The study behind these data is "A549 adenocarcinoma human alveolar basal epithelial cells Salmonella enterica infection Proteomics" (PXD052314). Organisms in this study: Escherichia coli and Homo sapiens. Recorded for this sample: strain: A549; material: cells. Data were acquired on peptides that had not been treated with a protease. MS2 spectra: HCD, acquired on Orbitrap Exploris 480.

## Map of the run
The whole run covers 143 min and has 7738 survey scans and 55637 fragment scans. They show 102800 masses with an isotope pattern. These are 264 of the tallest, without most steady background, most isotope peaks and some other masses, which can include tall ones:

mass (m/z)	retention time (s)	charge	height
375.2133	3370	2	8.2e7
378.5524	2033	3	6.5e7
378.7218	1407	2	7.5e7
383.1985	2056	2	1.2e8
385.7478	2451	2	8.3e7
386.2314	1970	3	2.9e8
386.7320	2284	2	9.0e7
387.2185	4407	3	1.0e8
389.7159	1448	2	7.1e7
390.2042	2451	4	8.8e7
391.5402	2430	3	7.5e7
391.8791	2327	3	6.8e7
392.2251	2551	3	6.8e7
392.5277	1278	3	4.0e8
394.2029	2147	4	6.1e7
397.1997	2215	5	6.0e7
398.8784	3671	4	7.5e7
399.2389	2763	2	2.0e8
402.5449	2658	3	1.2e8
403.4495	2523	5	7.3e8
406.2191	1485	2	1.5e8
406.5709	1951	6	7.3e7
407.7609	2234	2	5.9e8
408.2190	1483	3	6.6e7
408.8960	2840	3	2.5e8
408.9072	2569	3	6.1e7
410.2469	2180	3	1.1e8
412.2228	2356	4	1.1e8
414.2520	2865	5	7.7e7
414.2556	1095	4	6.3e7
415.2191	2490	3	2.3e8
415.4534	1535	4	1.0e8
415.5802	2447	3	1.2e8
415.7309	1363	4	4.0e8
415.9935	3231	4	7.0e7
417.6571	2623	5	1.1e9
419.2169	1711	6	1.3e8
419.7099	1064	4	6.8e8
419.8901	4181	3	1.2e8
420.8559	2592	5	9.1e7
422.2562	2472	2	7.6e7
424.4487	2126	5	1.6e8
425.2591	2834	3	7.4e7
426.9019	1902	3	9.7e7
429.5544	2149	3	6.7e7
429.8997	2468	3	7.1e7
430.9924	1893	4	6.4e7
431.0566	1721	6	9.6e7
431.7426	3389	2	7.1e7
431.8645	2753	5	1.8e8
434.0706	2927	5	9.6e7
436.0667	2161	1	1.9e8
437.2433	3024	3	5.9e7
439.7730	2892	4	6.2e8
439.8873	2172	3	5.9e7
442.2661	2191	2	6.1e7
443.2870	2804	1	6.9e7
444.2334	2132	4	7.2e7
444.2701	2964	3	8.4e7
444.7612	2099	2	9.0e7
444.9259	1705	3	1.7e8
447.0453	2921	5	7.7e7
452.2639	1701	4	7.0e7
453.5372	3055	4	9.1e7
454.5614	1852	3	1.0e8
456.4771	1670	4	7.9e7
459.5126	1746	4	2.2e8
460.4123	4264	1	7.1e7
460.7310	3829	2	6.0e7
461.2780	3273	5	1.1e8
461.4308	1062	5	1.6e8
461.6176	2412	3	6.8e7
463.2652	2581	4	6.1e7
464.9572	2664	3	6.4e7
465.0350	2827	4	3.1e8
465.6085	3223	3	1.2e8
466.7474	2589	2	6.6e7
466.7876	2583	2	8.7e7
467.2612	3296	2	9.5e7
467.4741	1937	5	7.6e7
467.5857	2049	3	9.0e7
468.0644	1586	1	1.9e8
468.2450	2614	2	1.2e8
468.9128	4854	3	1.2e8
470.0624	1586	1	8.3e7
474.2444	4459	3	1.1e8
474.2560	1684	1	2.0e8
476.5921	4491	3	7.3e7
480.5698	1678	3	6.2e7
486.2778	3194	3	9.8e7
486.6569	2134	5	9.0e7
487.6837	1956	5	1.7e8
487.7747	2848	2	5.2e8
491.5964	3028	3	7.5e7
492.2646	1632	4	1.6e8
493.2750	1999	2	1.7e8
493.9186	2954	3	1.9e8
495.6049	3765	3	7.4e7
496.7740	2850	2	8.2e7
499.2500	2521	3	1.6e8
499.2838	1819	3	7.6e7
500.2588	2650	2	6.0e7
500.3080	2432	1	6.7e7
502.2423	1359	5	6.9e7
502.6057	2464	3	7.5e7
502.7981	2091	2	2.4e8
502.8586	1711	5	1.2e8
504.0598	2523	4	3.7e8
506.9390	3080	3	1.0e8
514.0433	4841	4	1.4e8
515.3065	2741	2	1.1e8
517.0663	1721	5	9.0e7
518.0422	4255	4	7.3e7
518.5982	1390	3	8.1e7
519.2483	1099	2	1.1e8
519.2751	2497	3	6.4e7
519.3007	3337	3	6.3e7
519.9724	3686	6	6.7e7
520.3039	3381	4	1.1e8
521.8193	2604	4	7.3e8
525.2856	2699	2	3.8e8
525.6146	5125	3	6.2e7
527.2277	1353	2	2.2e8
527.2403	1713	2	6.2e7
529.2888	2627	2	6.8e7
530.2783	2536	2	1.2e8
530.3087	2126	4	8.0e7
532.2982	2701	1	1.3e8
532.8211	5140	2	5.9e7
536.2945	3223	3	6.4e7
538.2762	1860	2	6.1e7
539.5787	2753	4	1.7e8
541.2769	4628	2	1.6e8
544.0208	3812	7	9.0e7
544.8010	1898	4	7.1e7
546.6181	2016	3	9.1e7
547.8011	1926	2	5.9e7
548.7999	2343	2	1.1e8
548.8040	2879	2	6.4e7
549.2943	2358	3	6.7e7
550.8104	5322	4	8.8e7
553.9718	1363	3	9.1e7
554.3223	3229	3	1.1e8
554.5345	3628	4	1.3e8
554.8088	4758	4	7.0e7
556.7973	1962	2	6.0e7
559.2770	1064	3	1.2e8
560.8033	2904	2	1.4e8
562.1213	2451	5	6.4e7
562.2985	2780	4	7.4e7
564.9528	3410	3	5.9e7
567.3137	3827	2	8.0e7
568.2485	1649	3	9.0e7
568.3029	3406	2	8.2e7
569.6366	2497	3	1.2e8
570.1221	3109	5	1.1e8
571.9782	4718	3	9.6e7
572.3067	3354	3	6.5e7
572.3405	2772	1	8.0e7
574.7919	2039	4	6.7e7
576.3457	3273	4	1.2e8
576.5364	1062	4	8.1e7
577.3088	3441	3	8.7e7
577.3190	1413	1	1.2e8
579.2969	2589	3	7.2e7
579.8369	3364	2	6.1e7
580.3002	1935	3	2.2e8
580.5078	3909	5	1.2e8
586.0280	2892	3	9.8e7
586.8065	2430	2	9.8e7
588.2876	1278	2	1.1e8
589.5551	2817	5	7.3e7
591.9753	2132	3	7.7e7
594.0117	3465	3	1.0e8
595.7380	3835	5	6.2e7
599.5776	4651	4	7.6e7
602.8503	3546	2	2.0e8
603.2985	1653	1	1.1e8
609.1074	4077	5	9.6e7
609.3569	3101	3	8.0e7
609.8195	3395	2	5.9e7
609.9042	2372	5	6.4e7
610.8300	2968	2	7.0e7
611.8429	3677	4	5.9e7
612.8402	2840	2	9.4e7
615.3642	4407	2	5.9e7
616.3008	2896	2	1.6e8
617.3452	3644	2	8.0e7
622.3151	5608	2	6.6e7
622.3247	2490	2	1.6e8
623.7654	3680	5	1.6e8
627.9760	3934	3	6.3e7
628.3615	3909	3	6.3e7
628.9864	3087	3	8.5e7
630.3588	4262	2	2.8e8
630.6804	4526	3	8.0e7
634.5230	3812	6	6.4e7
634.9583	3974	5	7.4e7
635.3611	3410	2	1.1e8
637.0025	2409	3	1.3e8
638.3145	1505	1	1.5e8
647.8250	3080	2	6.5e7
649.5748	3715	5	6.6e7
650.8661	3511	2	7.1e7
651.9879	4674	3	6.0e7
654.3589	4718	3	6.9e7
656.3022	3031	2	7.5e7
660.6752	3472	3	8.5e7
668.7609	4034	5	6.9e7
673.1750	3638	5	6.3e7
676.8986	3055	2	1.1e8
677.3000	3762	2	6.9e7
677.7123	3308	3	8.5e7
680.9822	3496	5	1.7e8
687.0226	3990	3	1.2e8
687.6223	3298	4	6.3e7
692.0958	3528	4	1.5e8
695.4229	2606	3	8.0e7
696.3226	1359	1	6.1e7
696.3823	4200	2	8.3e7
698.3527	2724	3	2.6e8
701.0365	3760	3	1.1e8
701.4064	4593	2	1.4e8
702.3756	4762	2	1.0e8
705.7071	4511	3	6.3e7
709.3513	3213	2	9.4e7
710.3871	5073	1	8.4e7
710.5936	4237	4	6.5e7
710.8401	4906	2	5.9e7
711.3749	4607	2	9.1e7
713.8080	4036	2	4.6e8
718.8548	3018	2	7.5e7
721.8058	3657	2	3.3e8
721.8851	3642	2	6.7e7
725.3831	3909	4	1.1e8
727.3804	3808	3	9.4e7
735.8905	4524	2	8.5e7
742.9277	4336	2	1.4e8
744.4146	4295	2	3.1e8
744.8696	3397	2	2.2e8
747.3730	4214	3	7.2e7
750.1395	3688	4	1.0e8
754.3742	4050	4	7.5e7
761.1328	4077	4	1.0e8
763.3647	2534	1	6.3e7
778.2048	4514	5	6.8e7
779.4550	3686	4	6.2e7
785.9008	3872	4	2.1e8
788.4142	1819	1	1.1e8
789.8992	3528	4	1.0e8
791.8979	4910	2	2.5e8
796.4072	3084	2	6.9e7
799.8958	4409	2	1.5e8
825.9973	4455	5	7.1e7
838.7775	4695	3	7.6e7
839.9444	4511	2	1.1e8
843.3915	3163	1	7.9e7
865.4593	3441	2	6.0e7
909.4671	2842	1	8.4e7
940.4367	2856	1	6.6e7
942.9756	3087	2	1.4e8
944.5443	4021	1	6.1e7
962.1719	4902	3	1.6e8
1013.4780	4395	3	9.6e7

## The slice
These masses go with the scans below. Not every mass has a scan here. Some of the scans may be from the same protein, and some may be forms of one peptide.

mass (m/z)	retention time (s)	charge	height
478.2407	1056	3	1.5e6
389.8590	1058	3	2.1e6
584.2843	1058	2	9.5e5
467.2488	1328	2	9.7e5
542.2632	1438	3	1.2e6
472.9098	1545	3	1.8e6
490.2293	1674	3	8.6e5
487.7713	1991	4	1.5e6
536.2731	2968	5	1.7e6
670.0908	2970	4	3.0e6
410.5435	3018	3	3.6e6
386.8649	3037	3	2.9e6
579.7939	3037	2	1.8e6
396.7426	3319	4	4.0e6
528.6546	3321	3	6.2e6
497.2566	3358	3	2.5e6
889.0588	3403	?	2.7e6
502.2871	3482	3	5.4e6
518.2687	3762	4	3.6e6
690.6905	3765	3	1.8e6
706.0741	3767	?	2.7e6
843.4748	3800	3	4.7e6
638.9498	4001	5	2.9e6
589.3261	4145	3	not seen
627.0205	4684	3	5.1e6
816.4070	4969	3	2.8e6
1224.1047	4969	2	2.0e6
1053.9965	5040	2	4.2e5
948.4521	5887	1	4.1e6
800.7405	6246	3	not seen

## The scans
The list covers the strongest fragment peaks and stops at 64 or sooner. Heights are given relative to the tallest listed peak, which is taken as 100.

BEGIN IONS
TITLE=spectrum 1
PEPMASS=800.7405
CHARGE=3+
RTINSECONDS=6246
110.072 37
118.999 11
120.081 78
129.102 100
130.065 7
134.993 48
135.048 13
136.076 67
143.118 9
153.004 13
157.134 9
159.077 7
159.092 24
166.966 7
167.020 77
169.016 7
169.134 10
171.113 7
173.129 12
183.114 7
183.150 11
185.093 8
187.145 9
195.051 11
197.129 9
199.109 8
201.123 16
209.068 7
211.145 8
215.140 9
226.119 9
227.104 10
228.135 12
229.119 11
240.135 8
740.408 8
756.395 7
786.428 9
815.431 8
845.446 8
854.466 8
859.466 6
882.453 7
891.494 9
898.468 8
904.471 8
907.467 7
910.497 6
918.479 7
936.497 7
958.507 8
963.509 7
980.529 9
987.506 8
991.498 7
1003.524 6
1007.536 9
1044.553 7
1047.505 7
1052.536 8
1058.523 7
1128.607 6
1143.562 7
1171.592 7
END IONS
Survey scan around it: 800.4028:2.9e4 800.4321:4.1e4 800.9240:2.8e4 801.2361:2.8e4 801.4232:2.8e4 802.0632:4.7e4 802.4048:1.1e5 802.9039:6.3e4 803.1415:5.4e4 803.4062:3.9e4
Match: no peptide assigned

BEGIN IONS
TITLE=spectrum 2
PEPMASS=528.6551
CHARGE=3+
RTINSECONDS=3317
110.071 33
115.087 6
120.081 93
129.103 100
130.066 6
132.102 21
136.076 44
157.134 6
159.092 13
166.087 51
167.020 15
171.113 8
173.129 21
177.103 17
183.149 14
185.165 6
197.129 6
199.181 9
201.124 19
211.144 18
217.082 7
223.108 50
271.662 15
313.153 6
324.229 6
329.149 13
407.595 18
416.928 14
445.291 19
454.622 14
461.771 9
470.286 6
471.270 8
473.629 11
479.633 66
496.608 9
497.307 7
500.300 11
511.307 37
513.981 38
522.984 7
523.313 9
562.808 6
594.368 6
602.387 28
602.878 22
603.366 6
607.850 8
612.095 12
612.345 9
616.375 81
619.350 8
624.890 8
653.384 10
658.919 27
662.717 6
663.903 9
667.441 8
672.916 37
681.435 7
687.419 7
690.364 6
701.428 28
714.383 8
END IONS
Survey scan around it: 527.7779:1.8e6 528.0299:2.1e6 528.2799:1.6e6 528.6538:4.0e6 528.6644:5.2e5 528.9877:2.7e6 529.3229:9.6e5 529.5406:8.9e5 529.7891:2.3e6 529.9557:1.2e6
Match: TRQRLAGRVPLIGF
ID confidence: 0.90
Source protein: Uroporphyrinogen decarboxylase (UROD, P06132)
Fragment annotation:
ion	m/z
y1	166.09
y2	223.11
y12 2+	663.90
b4 2+	271.66
b8 2+	470.29
b11 2+	624.89
b12 2+	681.44
b8-NH3 2+	461.77
b9-NH3 2+	511.31
b11-NH3 2+	616.38
b12-NH3 2+	672.92
b13-NH3 2+	701.43
precursor-NH3 3+	522.98
internal-PLI	324.23
F immonium	120.08

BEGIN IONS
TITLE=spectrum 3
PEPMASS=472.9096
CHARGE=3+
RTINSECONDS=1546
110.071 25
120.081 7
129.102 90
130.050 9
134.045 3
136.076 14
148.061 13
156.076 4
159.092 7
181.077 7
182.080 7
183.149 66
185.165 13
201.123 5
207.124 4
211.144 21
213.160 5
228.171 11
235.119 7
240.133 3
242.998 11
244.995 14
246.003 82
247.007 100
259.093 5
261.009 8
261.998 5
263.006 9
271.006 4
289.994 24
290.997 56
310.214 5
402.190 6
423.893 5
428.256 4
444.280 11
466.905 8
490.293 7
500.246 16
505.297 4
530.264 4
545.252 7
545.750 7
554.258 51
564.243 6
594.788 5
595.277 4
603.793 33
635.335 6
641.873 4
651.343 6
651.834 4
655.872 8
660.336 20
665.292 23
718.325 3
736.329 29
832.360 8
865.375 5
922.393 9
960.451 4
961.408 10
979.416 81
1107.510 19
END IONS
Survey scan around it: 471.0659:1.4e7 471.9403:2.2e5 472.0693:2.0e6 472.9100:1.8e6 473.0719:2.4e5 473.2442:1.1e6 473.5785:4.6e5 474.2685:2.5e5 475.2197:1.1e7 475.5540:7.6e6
Match: PIVKGGEATRMEE
ID confidence: 0.99
Source protein: Methionine aminopeptidase 2 (METAP2, P50579)
Fragment annotation:
ion	m/z
y1	148.06
y4	564.24
y5	665.29
y6	736.33
y7	865.38
y8	922.39
y9	979.42
y10	1107.51
y10 2+	554.26
y11 2+	603.79
y12 2+	660.34
b2	211.14
b3	310.21
b10 2+	505.30
b12 2+	635.34
y1-H2O	130.05
y2-H2O	259.09
y6-H2O	718.33
y9-H2O	961.41
y10-H2O 2+	545.25
y10-NH3 2+	545.75
y11-H2O 2+	594.79
y11-NH3 2+	595.28
a2	183.15
precursor-H2O 3+	466.91
internal-IV-CO	185.17
internal-IV	213.16
internal-VK	228.17

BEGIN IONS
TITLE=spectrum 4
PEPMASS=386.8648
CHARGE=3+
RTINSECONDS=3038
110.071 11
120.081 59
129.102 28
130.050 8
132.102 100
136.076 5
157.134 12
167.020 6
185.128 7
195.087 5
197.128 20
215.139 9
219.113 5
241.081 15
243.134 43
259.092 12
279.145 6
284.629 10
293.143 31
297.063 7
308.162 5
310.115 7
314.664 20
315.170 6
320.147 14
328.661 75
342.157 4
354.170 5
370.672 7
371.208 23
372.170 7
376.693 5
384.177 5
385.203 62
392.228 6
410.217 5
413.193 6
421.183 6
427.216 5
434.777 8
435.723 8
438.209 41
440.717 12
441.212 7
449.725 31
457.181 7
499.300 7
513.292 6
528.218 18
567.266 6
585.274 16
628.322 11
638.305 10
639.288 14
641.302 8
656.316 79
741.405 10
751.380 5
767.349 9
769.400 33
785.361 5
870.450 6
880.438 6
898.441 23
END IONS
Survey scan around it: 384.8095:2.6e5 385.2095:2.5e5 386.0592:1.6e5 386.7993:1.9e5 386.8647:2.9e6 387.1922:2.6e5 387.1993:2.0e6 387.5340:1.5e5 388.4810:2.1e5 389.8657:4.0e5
Match: KDGHFALEEL
ID confidence: 0.99
Source protein: Uroporphyrinogen decarboxylase (UROD, P06132)
Fragment annotation:
ion	m/z
y1	132.10
b4	438.21
b5	585.27
b5 2+	293.14
b6	656.32
b6 2+	328.66
b7	769.40
b7 2+	385.20
b8	898.44
b8 2+	449.73
y2-H2O	243.13
b4-NH3	421.18
b5-H2O	567.27
b5-NH3 2+	284.63
b6-H2O	638.31
b6-NH3	639.29
b6-NH3 2+	320.15
b7-NH3 2+	376.69
b8-H2O	880.44
b8-H2O 2+	440.72
b8-NH3 2+	441.21
a4	410.22
a6	628.32
a7	741.41
a8	870.45
internal-AL-CO	157.13
internal-AL	185.13
internal-GH	195.09
internal-FA	219.11
internal-EE-H2O	241.08
internal-EE	259.09
internal-DGH	310.12
internal-GHF	342.16
internal-GHFA	413.19
internal-DGHF	457.18
H immonium	110.07
F immonium	120.08

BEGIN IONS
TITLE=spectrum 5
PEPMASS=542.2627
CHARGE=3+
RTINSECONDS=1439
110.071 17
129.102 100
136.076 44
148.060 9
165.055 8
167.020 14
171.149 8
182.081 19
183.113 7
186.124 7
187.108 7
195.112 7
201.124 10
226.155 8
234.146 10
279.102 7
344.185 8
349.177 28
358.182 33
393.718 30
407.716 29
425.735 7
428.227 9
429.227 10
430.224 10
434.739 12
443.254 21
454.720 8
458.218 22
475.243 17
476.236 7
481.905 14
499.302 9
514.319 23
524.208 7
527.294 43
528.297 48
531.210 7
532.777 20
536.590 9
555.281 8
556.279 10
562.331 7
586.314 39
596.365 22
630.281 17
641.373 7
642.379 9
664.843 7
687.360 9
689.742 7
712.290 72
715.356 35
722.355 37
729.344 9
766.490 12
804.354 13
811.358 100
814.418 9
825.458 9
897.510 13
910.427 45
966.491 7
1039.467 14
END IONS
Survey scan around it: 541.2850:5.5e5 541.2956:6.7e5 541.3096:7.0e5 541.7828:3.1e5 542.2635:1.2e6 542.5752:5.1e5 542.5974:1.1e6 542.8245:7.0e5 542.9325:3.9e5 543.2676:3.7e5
Match: RPTCKEVVSRGDDY
ID confidence: 0.99
Source protein: Methionine aminopeptidase 2 (METAP2, P50579)
Fragment annotation:
ion	m/z
y1	182.08
y6	712.29
y7	811.36
y8	910.43
y9	1039.47
b4	458.22
b5	586.31
b6	715.36
b6 2+	358.18
b7	814.42
b7 2+	407.72
b12 2+	664.84
b13 2+	722.36
b6-H2O 2+	349.18
a4	430.22
a6	687.36
precursor-NH3 3+	536.59
internal-VS	187.11
Y immonium	136.08

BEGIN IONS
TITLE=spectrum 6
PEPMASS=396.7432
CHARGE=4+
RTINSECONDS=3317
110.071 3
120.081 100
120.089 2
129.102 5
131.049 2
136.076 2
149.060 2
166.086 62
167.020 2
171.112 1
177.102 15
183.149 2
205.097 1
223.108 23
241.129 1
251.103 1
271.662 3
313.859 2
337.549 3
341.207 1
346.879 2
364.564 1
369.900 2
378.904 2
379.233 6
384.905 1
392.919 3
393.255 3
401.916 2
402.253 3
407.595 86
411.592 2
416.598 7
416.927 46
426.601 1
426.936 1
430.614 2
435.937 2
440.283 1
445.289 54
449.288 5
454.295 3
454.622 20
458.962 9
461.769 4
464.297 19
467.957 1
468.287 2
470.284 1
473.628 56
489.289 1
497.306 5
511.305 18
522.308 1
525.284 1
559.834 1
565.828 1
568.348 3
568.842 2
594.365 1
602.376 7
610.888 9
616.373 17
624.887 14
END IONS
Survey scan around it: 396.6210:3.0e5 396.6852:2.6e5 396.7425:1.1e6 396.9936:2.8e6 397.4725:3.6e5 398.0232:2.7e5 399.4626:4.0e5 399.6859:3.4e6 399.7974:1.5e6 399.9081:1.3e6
The same neutral mass as scan 2, in a different charge state and at about the same time. The peaks in common include scan 2's b4 2+, b8 2+, b11 2+, y1 and y2.
Match: TRQRLAGRVPLIGF
ID confidence: 0.99
Source protein: Uroporphyrinogen decarboxylase (UROD, P06132)
Fragment annotation:
ion	m/z
y1	166.09
y2	223.11
b4 2+	271.66
b8 2+	470.28
b8 3+	313.86
b9 3+	346.88
b10 2+	568.35
b10 3+	379.23
b11 2+	624.89
b11 3+	416.93
b12 3+	454.62
b13 3+	473.63
y2-H2O	205.10
b2-NH3	241.13
b4-NH3	525.28
b8-NH3 2+	461.77
b9-NH3 2+	511.31
b10-NH3 2+	559.83
b11-NH3 2+	616.37
internal-IG	171.11
F immonium	120.08

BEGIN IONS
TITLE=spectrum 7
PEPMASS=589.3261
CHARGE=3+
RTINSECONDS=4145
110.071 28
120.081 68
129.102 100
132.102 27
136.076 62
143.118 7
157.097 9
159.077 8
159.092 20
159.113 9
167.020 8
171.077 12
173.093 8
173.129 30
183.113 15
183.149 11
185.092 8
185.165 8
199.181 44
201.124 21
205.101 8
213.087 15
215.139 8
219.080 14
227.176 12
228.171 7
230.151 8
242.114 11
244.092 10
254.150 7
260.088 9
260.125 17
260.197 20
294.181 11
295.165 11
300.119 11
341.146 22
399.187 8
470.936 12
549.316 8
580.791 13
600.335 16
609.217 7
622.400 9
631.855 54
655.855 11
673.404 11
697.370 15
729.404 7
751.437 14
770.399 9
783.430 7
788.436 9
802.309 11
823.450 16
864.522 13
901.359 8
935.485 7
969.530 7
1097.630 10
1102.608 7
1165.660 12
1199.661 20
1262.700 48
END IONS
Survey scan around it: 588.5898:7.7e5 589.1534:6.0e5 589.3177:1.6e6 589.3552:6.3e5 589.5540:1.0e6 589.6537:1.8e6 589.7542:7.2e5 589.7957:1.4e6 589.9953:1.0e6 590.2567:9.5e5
Match: LLPDQPPYHLKAFNL
ID confidence: 0.90
Source protein: Ubiquitin/ISG15-conjugating enzyme E2 L6 (UBE2L6, O14933)
Fragment annotation:
ion	m/z
y1	132.10
y9	1102.61
y10	1199.66
y10 2+	600.34
y13 2+	770.40
b2	227.18
y11-NH3 2+	655.86
a2	199.18
internal-PDQ	341.15
H immonium	110.07
F immonium	120.08
Y immonium	136.08

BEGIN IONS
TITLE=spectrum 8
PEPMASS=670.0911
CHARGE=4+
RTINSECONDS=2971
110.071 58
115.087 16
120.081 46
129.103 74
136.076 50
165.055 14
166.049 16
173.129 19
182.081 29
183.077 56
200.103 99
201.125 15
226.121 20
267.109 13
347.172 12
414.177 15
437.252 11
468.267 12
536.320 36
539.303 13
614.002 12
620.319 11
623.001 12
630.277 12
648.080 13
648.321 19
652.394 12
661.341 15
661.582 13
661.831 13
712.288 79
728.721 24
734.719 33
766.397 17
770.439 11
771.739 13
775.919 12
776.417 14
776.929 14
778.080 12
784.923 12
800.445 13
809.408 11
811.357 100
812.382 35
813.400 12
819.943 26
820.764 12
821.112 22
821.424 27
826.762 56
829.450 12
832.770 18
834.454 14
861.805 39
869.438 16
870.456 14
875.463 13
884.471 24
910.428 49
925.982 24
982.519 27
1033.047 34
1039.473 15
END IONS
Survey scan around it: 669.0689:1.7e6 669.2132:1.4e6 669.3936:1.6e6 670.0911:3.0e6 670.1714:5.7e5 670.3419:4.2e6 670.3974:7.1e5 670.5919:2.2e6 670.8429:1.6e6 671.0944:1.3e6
Against scan 5, the neutral mass is about 1052.57 Da heavier. The peaks in common include scan 5's y1, y6, y7, y8 and y9. Moved by the same mass, divided by the ion's charge: scan 5's b6 2+ to 884.47 (b15 2+ here).
Match: AQFEHTILLRPTCKEVVSRGDDY
ID confidence: 0.99
Source protein: Methionine aminopeptidase 2 (METAP2, P50579)
Fragment annotation:
ion	m/z
y1	182.08
y6	712.29
y7	811.36
y8	910.43
y9	1039.47
y15 2+	869.44
y16 2+	925.98
y17 2+	982.52
y18 2+	1033.05
y19 3+	734.72
y21 3+	826.76
y21 4+	620.32
b2	200.10
b3	347.17
b14 2+	819.94
b15 2+	884.47
b16 3+	623.00
b22 3+	832.77
b2-NH3	183.08
b7-H2O	809.41
b15-H2O 2+	875.46
internal-EH	267.11
internal-FEH	414.18
H immonium	110.07
F immonium	120.08
Y immonium	136.08

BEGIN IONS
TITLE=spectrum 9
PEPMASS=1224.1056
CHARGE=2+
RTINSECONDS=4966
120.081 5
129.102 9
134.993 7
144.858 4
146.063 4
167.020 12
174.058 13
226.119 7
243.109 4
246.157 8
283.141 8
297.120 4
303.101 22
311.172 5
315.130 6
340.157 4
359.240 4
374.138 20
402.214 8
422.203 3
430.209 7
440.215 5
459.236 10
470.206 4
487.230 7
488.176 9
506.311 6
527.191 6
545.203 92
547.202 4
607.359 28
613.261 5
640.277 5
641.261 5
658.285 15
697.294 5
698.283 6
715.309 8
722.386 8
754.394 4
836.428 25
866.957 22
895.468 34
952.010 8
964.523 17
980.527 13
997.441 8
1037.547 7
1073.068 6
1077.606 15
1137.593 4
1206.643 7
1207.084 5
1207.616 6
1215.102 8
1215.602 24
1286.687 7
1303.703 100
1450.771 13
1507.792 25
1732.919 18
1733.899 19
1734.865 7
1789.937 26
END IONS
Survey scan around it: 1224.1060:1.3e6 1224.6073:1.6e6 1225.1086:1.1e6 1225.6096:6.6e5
Match: (ac)-MEANGLGPQGFPELKNDTFLRA
ID confidence: 0.99
Source protein: Uroporphyrinogen decarboxylase (UROD, P06132)
Fragment annotation:
ion	m/z
y2	246.16
y3	359.24
y4	506.31
y5	607.36
y6	722.39
y7	836.43
y8	964.52
y9	1077.61
y10	1206.64
y11	1303.70
y12	1450.77
y13	1507.79
y13 2+	754.39
y15	1732.92
y15 2+	866.96
y16	1789.94
y16 2+	895.47
y17 2+	952.01
y18 2+	980.53
y19 2+	1037.55
y20 2+	1073.07
b1	174.06
b2	303.10
b3	374.14
b5	545.20
b6	658.29
b7	715.31
b10	997.44
y11-NH3	1286.69
b5-H2O	527.19
b6-H2O	640.28
b6-NH3	641.26
b7-H2O	697.29
b7-NH3	698.28
a1	146.06
precursor-H2O 2+	1215.10
precursor-NH3 2+	1215.60
internal-PQ	226.12
internal-ANG	243.11
internal-GPQ	283.14
internal-EAN-H2O	297.12
internal-EAN	315.13
internal-PQGF	430.21
F immonium	120.08

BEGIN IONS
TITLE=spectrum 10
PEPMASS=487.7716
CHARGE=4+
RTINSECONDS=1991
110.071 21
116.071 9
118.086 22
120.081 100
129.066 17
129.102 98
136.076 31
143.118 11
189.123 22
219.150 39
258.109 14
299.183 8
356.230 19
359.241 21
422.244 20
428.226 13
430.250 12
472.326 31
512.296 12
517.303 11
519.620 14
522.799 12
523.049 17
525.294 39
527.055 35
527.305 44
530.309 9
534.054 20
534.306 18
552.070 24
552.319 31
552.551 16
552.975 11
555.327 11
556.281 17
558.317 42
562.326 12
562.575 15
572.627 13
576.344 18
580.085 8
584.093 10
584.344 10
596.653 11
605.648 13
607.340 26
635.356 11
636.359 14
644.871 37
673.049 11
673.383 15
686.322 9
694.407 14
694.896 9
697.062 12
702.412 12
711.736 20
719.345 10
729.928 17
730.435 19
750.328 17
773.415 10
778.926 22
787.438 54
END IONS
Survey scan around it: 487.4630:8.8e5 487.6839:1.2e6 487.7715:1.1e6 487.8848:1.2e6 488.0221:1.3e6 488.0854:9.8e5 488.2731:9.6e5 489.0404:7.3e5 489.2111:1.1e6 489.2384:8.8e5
Match: GAFVDAVHKHSRLLRQN
ID confidence: 0.98
Source protein: Uroporphyrinogen decarboxylase (UROD, P06132)
Fragment annotation:
ion	m/z
y4	530.31
y8 2+	512.30
y9 2+	576.34
y10 2+	644.87
y10 3+	430.25
y11 2+	694.41
y12 2+	729.93
y13 2+	787.44
y13 3+	525.29
y14 3+	558.32
y15 3+	607.34
b2	129.07
y10-NH3 2+	636.36
y13-NH3 2+	778.93
H immonium	110.07
F immonium	120.08
y12 2+ isotope	730.44

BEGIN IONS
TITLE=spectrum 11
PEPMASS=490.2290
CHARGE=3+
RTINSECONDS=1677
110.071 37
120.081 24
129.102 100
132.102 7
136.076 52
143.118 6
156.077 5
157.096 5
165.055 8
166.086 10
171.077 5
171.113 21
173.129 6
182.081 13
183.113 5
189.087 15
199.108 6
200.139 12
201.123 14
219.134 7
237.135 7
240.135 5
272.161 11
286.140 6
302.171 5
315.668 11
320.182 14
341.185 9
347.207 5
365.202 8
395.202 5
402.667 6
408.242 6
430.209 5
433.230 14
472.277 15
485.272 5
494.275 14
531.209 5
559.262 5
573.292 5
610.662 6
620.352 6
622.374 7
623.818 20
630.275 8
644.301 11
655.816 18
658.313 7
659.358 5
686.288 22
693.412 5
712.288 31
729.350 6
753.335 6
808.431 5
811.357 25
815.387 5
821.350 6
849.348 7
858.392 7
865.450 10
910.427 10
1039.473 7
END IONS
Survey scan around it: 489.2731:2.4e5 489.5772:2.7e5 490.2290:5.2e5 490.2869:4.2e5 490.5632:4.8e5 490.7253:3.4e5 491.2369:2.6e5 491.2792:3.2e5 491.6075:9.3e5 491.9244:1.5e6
Relative to scan 5, this peptide measures about 156.10 Da lighter. Recurring here: scan 5's y1, y6, y7, y8 and y9. Shifted by that mass, divided by the ion's charge: that scan's b5 to 430.21 (b4 here), b6 to 559.26 (b5 here), b7 to 658.31 (b6 here), b13 2+ to 644.30 (b12 2+ here).
Match: PTCKEVVSRGDDY
ID confidence: 0.99
Source protein: Methionine aminopeptidase 2 (METAP2, P50579)
Fragment annotation:
ion	m/z
y1	182.08
y6	712.29
y7	811.36
y8	910.43
y9	1039.47
b2	199.11
b4	430.21
b5	559.26
b6	658.31
b12 2+	644.30
a2	171.11
Y immonium	136.08

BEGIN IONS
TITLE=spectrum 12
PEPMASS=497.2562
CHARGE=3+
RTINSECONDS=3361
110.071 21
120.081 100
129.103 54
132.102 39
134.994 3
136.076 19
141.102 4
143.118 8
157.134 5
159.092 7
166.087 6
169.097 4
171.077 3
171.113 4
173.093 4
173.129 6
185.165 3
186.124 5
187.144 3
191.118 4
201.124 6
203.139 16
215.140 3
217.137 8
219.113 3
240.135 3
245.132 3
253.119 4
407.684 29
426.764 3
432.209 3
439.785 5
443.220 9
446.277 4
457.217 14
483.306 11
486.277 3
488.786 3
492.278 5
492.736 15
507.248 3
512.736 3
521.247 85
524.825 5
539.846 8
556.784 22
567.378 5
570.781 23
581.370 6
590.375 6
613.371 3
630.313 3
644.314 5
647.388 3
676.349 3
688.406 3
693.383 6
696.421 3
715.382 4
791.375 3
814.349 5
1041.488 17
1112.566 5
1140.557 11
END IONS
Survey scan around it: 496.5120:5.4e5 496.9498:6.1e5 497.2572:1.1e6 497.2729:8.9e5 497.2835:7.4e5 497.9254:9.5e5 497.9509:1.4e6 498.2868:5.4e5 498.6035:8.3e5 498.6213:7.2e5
Match: YRNHQDVAGVFAL
ID confidence: 0.99
Source protein: Lysophospholipase-like protein 1 (LYPLAL1, Q5VWZ2)
Fragment annotation:
ion	m/z
y1	132.10
y2	203.14
b6 2+	407.68
b7 2+	457.22
b8 2+	492.74
b9	1041.49
b9 2+	521.25
b10	1140.56
b10 2+	570.78
b11 2+	644.31
b9-NH3 2+	512.74
a10	1112.57
internal-VA-CO	143.12
internal-VA	171.11
internal-FA-CO	191.12
internal-FA	219.11
H immonium	110.07
F immonium	120.08
Y immonium	136.08

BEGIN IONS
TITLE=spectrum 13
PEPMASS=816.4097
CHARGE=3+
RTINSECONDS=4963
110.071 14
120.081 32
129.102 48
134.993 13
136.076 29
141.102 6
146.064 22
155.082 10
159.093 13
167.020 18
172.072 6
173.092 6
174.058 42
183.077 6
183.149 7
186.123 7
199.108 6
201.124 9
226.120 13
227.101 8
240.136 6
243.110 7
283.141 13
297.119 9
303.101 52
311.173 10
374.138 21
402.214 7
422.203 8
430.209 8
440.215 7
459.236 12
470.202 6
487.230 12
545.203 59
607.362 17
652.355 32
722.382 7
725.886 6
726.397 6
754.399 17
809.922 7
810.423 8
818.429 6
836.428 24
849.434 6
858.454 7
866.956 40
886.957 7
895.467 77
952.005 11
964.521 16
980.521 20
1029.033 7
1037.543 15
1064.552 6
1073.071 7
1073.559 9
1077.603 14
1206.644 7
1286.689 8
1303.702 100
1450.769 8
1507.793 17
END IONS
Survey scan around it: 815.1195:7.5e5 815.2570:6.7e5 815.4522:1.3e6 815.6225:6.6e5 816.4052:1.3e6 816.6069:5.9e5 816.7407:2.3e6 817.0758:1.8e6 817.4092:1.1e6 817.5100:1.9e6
The same neutral mass as scan 9, at another charge and at about the same time. The peaks in common include that scan's y12, y13, y13 2+, y15 2+, y16 2+, y17 2+, y18 2+ and y19 2+.
Match: (ac)-MEANGLGPQGFPELKNDTFLRA
ID confidence: 0.99
Source protein: Uroporphyrinogen decarboxylase (UROD, P06132)
Fragment annotation:
ion	m/z
y5	607.36
y6	722.38
y7	836.43
y8	964.52
y9	1077.60
y10	1206.64
y11	1303.70
y11 2+	652.36
y12	1450.77
y12 2+	725.89
y13	1507.79
y13 2+	754.40
y14 2+	818.43
y15 2+	866.96
y16 2+	895.47
y17 2+	952.01
y18 2+	980.52
y19 2+	1037.54
b1	174.06
b2	303.10
b3	374.14
b5	545.20
y14-NH3 2+	809.92
y16-NH3 2+	886.96
y19-NH3 2+	1029.03
y20-NH3 2+	1064.55
a1	146.06
internal-GP	155.08
internal-NG	172.07
internal-PE-CO	199.11
internal-PQ	226.12
internal-PE	227.10
internal-ANG	243.11
internal-GPQ	283.14
internal-PQGF	430.21
F immonium	120.08
y14-NH3 2+ isotope	810.42

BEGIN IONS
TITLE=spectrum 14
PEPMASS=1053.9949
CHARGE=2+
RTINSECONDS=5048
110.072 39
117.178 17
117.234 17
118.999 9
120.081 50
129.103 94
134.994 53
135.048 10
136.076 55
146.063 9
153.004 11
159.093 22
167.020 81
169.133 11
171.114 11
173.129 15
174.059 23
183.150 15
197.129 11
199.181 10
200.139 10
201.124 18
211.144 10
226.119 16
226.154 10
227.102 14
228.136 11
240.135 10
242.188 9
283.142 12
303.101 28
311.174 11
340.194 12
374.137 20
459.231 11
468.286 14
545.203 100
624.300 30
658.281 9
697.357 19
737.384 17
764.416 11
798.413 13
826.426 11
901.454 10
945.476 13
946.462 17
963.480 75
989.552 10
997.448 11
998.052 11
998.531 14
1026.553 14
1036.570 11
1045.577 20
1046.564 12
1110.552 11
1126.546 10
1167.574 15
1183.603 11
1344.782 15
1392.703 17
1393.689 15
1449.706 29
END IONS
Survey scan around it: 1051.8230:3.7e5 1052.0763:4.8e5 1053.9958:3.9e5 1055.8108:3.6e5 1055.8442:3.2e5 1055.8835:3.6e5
Against scan 9, the neutral mass is about 340.22 Da lighter. Recurring here: that scan's b1, b2, b3, b5, b6 and b10. Moved by the same mass: that scan's y8 to 624.30 (y5 here), y9 to 737.38 (y6 here), y11 to 963.48 (y8 here), y12 to 1110.55 (y9 here), y13 to 1167.57 (y10 here).
Match: (ac)-MEANGLGPQGFPELKNDTF
ID confidence: 0.99
Source protein: Uroporphyrinogen decarboxylase (UROD, P06132)
Fragment annotation:
ion	m/z
y5	624.30
y6	737.38
y8	963.48
y9	1110.55
y10	1167.57
y13	1449.71
b1	174.06
b2	303.10
b3	374.14
b5	545.20
b6	658.28
b10	997.45
y8-H2O	945.48
y8-NH3	946.46
a1	146.06
internal-GLG	228.14
internal-GPQ	283.14
internal-PELK	468.29
internal-PELKND	697.36
F immonium	120.08

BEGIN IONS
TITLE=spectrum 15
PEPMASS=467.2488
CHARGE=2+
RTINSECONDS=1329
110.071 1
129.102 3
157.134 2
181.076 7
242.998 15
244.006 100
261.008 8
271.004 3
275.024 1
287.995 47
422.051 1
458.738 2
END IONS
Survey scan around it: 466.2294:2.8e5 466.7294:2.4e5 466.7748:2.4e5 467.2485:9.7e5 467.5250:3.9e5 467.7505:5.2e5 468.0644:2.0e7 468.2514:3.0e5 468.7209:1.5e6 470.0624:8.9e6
Match: not identified

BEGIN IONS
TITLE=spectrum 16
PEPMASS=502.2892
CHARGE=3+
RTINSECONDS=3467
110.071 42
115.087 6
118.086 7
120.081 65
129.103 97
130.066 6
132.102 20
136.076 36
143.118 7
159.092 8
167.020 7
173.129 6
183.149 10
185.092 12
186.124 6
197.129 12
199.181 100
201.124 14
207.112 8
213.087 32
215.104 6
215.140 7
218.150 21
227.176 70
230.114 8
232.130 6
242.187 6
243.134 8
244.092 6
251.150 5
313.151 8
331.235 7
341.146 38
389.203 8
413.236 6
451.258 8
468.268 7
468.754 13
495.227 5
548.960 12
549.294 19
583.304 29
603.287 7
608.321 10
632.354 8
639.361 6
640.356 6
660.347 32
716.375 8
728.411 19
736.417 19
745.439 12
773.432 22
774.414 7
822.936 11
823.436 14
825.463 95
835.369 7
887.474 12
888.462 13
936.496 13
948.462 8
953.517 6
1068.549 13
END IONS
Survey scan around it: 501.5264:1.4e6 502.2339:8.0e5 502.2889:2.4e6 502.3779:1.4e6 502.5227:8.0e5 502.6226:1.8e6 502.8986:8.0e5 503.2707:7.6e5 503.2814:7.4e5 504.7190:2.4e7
Match: LLLPDQPPYHLKA
ID confidence: 0.99
Source protein: Ubiquitin/ISG15-conjugating enzyme E2 L6 (UBE2L6, O14933)
Fragment annotation:
ion	m/z
y2	218.15
y3	331.24
y6	728.41
y7	825.46
y7 2+	413.24
y8	953.52
y9	1068.55
y10 2+	583.30
y10 3+	389.20
b2	227.18
y2-NH3	201.12
y8-NH3	936.50
y8-NH3 2+	468.75
a2	199.18
internal-PD-CO	185.09
internal-PD	213.09
internal-LK	242.19
internal-DQ	244.09
internal-HL	251.15
internal-PDQ	341.15
internal-PPYHL	608.32
internal-PYHLK	639.36
internal-PPYHLK	736.42
H immonium	110.07
Y immonium	136.08

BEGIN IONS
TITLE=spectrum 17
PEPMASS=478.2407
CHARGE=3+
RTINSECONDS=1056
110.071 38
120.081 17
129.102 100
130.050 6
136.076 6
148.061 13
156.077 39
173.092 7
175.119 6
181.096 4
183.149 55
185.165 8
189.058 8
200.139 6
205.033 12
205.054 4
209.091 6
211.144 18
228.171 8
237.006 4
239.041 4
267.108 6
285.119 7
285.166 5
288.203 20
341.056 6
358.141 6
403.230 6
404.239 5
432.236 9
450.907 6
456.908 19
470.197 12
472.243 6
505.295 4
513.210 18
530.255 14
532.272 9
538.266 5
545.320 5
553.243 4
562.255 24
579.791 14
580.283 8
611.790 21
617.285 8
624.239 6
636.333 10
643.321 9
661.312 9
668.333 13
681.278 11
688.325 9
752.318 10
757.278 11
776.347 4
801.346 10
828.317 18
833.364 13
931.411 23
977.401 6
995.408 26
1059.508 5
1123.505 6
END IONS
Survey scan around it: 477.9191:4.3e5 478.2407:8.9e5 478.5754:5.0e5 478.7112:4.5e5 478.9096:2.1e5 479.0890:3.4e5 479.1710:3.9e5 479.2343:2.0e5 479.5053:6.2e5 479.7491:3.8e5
Against scan 3, this peptide measures about 15.99 Da heavier. The peaks in common include scan 3's b2, b10 2+ and y1. Shifted by that mass, divided by the ion's charge: scan 3's y6 to 752.32, y9 to 995.41, y10 to 1123.51, y10 2+ to 562.26, y11 2+ to 611.79.
Match: PIVKGGEATRM(ox)EE
ID confidence: 0.99
Source protein: Methionine aminopeptidase 2 (METAP2, P50579)
Fragment annotation:
ion	m/z
y1	148.06
y6	752.32
y9	995.41
y10	1123.51
y10 2+	562.26
y11 2+	611.79
y12 2+	668.33
b2	211.14
b10 2+	505.30
y1-H2O	130.05
y5-CH4SO	617.29
y6-CH4SO	688.33
y9-CH4SO	931.41
y9-H2O	977.40
y10-CH4SO	1059.51
y10-CH4SO 2+	530.26
y11-CH4SO 2+	579.79
y12-CH4SO 2+	636.33
a2	183.15
precursor-CH4SO 3+	456.91
precursor-H2O 3+	472.24

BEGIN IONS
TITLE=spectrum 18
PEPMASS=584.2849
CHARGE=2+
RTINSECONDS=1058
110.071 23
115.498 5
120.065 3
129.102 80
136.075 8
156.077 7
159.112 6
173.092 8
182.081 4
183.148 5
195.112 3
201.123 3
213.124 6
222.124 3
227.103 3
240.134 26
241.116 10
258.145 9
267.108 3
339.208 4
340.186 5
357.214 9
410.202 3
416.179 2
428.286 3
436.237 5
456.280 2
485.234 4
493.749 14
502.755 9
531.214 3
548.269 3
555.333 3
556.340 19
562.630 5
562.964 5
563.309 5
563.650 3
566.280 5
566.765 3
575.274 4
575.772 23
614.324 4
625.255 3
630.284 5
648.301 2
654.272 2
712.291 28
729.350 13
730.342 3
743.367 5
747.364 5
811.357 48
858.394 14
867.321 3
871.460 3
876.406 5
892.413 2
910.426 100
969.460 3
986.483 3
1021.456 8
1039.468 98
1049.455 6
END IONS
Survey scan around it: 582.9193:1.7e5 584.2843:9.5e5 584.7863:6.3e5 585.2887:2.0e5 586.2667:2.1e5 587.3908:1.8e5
Relative to scan 11, the neutral mass is about 301.11 Da lighter. The peaks in common include that scan's y1, y6, y7, y8 and y9. Shifted by that mass, divided by the ion's charge: that scan's b5 to 258.15 (b2 here), b12 2+ to 493.75 (b9 2+ here).
Match: KEVVSRGDDY
ID confidence: 0.99
Source protein: Methionine aminopeptidase 2 (METAP2, P50579)
Fragment annotation:
ion	m/z
y1	182.08
y5	625.26
y6	712.29
y7	811.36
y8	910.43
y9	1039.47
b2	258.15
b3	357.21
b4	456.28
b8	871.46
b8 2+	436.24
b9	986.48
b9 2+	493.75
y8-H2O	892.41
y9-H2O	1021.46
b2-H2O	240.13
b2-NH3	241.12
b3-H2O	339.21
b3-NH3	340.19
b9-NH3	969.46
b9-NH3 2+	485.23
a4	428.29
precursor-H2O 2+	575.27
precursor-NH3 2+	575.77
Y immonium	136.08

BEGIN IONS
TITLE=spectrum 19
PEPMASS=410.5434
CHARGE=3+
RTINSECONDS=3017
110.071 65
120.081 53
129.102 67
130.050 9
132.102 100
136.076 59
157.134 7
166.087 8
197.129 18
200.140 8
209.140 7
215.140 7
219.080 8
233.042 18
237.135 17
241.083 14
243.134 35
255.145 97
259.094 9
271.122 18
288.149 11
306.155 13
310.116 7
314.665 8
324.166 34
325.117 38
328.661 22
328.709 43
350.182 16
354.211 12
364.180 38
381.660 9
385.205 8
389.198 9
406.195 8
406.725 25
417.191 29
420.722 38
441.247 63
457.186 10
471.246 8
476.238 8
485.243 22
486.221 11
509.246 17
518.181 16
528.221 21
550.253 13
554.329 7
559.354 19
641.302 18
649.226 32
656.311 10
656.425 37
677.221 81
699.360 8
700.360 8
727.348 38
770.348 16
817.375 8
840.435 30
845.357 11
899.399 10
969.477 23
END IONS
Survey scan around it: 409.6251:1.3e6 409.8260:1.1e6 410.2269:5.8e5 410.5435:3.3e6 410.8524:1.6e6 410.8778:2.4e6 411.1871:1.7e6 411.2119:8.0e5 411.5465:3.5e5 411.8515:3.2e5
Against scan 4, the neutral mass is about 71.04 Da heavier. Recurring here: scan 4's y1. Shifted by that mass, divided by the ion's charge: scan 4's b4 to 509.25 (b5 here), b5 to 656.31 (b6 here), b5 2+ to 328.66 (b6 2+ here), b6 to 727.35 (b7 here), b6 2+ to 364.18 (b7 2+ here).
Match: AKDGHFALEEL
ID confidence: 0.95
Source protein: Uroporphyrinogen decarboxylase (UROD, P06132)
Fragment annotation:
ion	m/z
y1	132.10
b2	200.14
b5	509.25
b6	656.31
b6 2+	328.66
b7	727.35
b7 2+	364.18
b8	840.44
b8 2+	420.72
b9	969.48
b9 2+	485.24
y2-H2O	243.13
b9-H2O 2+	476.24
a7	699.36
internal-DGH	310.12
internal-DGHF	457.19
H immonium	110.07
F immonium	120.08

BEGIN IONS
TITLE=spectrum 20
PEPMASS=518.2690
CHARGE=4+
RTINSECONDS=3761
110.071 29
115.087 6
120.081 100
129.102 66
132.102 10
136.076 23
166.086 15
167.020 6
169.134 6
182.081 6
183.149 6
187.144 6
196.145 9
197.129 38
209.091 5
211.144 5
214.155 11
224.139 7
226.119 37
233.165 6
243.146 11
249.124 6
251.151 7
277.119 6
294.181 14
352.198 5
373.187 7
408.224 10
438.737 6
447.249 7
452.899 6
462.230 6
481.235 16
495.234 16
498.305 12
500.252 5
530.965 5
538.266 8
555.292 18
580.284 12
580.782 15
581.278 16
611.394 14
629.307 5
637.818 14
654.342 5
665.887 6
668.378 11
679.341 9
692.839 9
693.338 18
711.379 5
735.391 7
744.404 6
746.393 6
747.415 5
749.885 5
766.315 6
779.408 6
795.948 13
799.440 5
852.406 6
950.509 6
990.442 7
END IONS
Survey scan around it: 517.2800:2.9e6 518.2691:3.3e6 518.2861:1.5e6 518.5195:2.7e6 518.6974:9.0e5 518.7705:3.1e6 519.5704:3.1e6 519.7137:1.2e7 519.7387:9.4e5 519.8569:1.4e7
Match: QLFESHAGHLGPQLFNKF
ID confidence: 0.90
Source protein: Uroporphyrinogen decarboxylase (UROD, P06132)
Fragment annotation:
ion	m/z
y1	166.09
y2	294.18
y3	408.22
y4	555.29
y5	668.38
y7 2+	447.25
y8	950.51
b12 2+	637.82
y4-NH3	538.27
y6-NH3	779.41
y7-NH3 2+	438.74
b2-H2O	224.14
b4-H2O	500.25
b8-H2O	852.41
b9-NH3	990.44
b9-H2O 2+	495.23
b11-H2O 2+	580.28
b11-NH3 2+	580.78
b12-NH3 2+	629.31
b13-H2O 2+	692.84
b13-NH3 2+	693.34
a2	214.16
internal-PQ	226.12
internal-NK	243.15
internal-FE-CO	249.12
internal-HL	251.15
internal-FE	277.12
H immonium	110.07
F immonium	120.08
b11-NH3 2+ isotope	581.28

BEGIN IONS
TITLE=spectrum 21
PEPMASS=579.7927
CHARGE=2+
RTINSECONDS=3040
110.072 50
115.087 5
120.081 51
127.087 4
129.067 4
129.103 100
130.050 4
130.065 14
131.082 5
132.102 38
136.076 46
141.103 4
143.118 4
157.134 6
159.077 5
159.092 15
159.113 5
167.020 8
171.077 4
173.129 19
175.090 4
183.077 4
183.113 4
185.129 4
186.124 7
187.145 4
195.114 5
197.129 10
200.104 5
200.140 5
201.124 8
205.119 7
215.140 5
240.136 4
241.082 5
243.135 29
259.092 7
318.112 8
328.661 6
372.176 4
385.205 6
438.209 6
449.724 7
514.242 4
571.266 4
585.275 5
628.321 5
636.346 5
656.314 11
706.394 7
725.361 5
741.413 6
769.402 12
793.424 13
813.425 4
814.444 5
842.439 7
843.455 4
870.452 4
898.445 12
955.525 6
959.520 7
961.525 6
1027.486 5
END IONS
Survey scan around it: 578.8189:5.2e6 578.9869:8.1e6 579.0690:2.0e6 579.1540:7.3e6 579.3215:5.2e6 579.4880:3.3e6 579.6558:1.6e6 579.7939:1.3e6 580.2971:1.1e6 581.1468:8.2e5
The same neutral mass as scan 4, in a different charge state and at about the same time. The peaks in common include scan 4's b5, b6, b6 2+, b7, b7 2+, b8, b8 2+ and y1.
Match: KDGHFALEEL
ID confidence: 0.99
Source protein: Uroporphyrinogen decarboxylase (UROD, P06132)
Fragment annotation:
ion	m/z
y1	132.10
b4	438.21
b5	585.28
b6	656.31
b6 2+	328.66
b7	769.40
b7 2+	385.21
b8	898.45
b8 2+	449.72
b9	1027.49
b9 2+	514.24
y2-H2O	243.14
y3-H2O	372.18
a6	628.32
a8	870.45
H immonium	110.07
F immonium	120.08

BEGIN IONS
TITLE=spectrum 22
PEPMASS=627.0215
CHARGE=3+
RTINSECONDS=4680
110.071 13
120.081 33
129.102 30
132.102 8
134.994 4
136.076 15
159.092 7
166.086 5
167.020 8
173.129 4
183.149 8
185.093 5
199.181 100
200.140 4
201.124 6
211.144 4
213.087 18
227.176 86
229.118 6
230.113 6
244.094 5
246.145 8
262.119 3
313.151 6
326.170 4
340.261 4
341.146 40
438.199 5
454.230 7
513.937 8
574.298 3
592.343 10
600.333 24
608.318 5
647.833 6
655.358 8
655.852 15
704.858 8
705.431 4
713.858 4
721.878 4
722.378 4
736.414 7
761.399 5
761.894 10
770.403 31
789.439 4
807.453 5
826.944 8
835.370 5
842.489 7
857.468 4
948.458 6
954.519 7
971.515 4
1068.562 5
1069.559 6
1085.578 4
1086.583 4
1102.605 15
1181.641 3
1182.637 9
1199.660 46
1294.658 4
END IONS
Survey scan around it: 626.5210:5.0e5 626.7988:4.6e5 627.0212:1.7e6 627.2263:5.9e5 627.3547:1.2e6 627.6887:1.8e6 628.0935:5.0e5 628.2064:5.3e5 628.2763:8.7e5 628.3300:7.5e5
Against scan 7, the neutral mass is about 113.09 Da heavier. Recurring here: scan 7's b2, y1, y9, y10, y10 2+ and y13 2+.
Match: LLLPDQPPYHLKAFNL
ID confidence: 0.99
Source protein: Ubiquitin/ISG15-conjugating enzyme E2 L6 (UBE2L6, O14933)
Fragment annotation:
ion	m/z
y1	132.10
y2	246.15
y5	592.34
y6	705.43
y7	842.49
y9	1102.61
y10	1199.66
y10 2+	600.33
y12 2+	721.88
y13 2+	770.40
y13 3+	513.94
y14 2+	826.94
b2	227.18
b3	340.26
y2-NH3	229.12
y9-NH3	1085.58
y10-NH3	1182.64
y11-NH3 2+	655.85
y13-H2O 2+	761.40
y13-NH3 2+	761.89
a2	199.18
internal-LP-CO	183.15
internal-PD-CO	185.09
internal-KA	200.14
internal-LP	211.14
internal-PD	213.09
internal-DQ	244.09
internal-FN	262.12
internal-LPD	326.17
internal-PDQ	341.15
internal-PDQP	438.20
internal-LPDQ	454.23
internal-PPYHL	608.32
internal-PPYHLK	736.41
H immonium	110.07
F immonium	120.08
Y immonium	136.08
y12 2+ isotope	722.38
y9-NH3 isotope	1086.58

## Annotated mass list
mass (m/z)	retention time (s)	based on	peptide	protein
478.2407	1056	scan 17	PIVKGGEATRM(ox)EE	METAP2
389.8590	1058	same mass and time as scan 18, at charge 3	KEVVSRGDDY	METAP2
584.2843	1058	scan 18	KEVVSRGDDY	METAP2
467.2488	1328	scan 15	unassigned	-
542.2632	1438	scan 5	RPTCKEVVSRGDDY	METAP2
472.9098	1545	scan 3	PIVKGGEATRMEE	METAP2
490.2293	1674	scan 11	PTCKEVVSRGDDY	METAP2
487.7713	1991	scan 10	GAFVDAVHKHSRLLRQN	UROD
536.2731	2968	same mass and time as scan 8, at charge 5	AQFEHTILLRPTCKEVVSRGDDY	METAP2
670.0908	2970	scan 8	AQFEHTILLRPTCKEVVSRGDDY	METAP2
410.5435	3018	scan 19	AKDGHFALEEL	UROD
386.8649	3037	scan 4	KDGHFALEEL	UROD
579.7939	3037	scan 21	KDGHFALEEL	UROD
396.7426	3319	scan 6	TRQRLAGRVPLIGF	UROD
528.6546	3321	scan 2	TRQRLAGRVPLIGF	UROD
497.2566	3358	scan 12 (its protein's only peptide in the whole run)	YRNHQDVAGVFAL	LYPLAL1 (rests on one peptide)
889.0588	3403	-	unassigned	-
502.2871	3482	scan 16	LLLPDQPPYHLKA	UBE2L6
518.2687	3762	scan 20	QLFESHAGHLGPQLFNKF	UROD
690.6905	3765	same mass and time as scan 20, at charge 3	QLFESHAGHLGPQLFNKF	UROD
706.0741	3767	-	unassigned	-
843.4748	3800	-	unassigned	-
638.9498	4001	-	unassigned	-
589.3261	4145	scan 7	LLPDQPPYHLKAFNL	UBE2L6
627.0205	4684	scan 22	LLLPDQPPYHLKAFNL	UBE2L6
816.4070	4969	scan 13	(ac)-MEANGLGPQGFPELKNDTFLRA	UROD
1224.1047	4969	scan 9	(ac)-MEANGLGPQGFPELKNDTFLRA	UROD
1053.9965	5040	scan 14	(ac)-MEANGLGPQGFPELKNDTF	UROD
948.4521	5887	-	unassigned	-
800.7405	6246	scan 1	unassigned	-

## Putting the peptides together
- Scans 2, 4, 6, 9, 10, 13, 14, 19, 20 and 21: 7 peptides of Uroporphyrinogen decarboxylase (UROD, P06132). These scans cover residues 1-22, 141-154, 215-232, 262-272 and 351-367 of its 367 residues.
- Scans 3, 5, 8, 11, 17 and 18: 5 peptides of Methionine aminopeptidase 2 (METAP2, P50579). These scans cover residues 345-357 and 456-478 of its 478 residues.
- Scans 7, 16 and 22: 3 peptides of Ubiquitin/ISG15-conjugating enzyme E2 L6 (UBE2L6, O14933). These scans cover residues 38-53 of its 153 residues.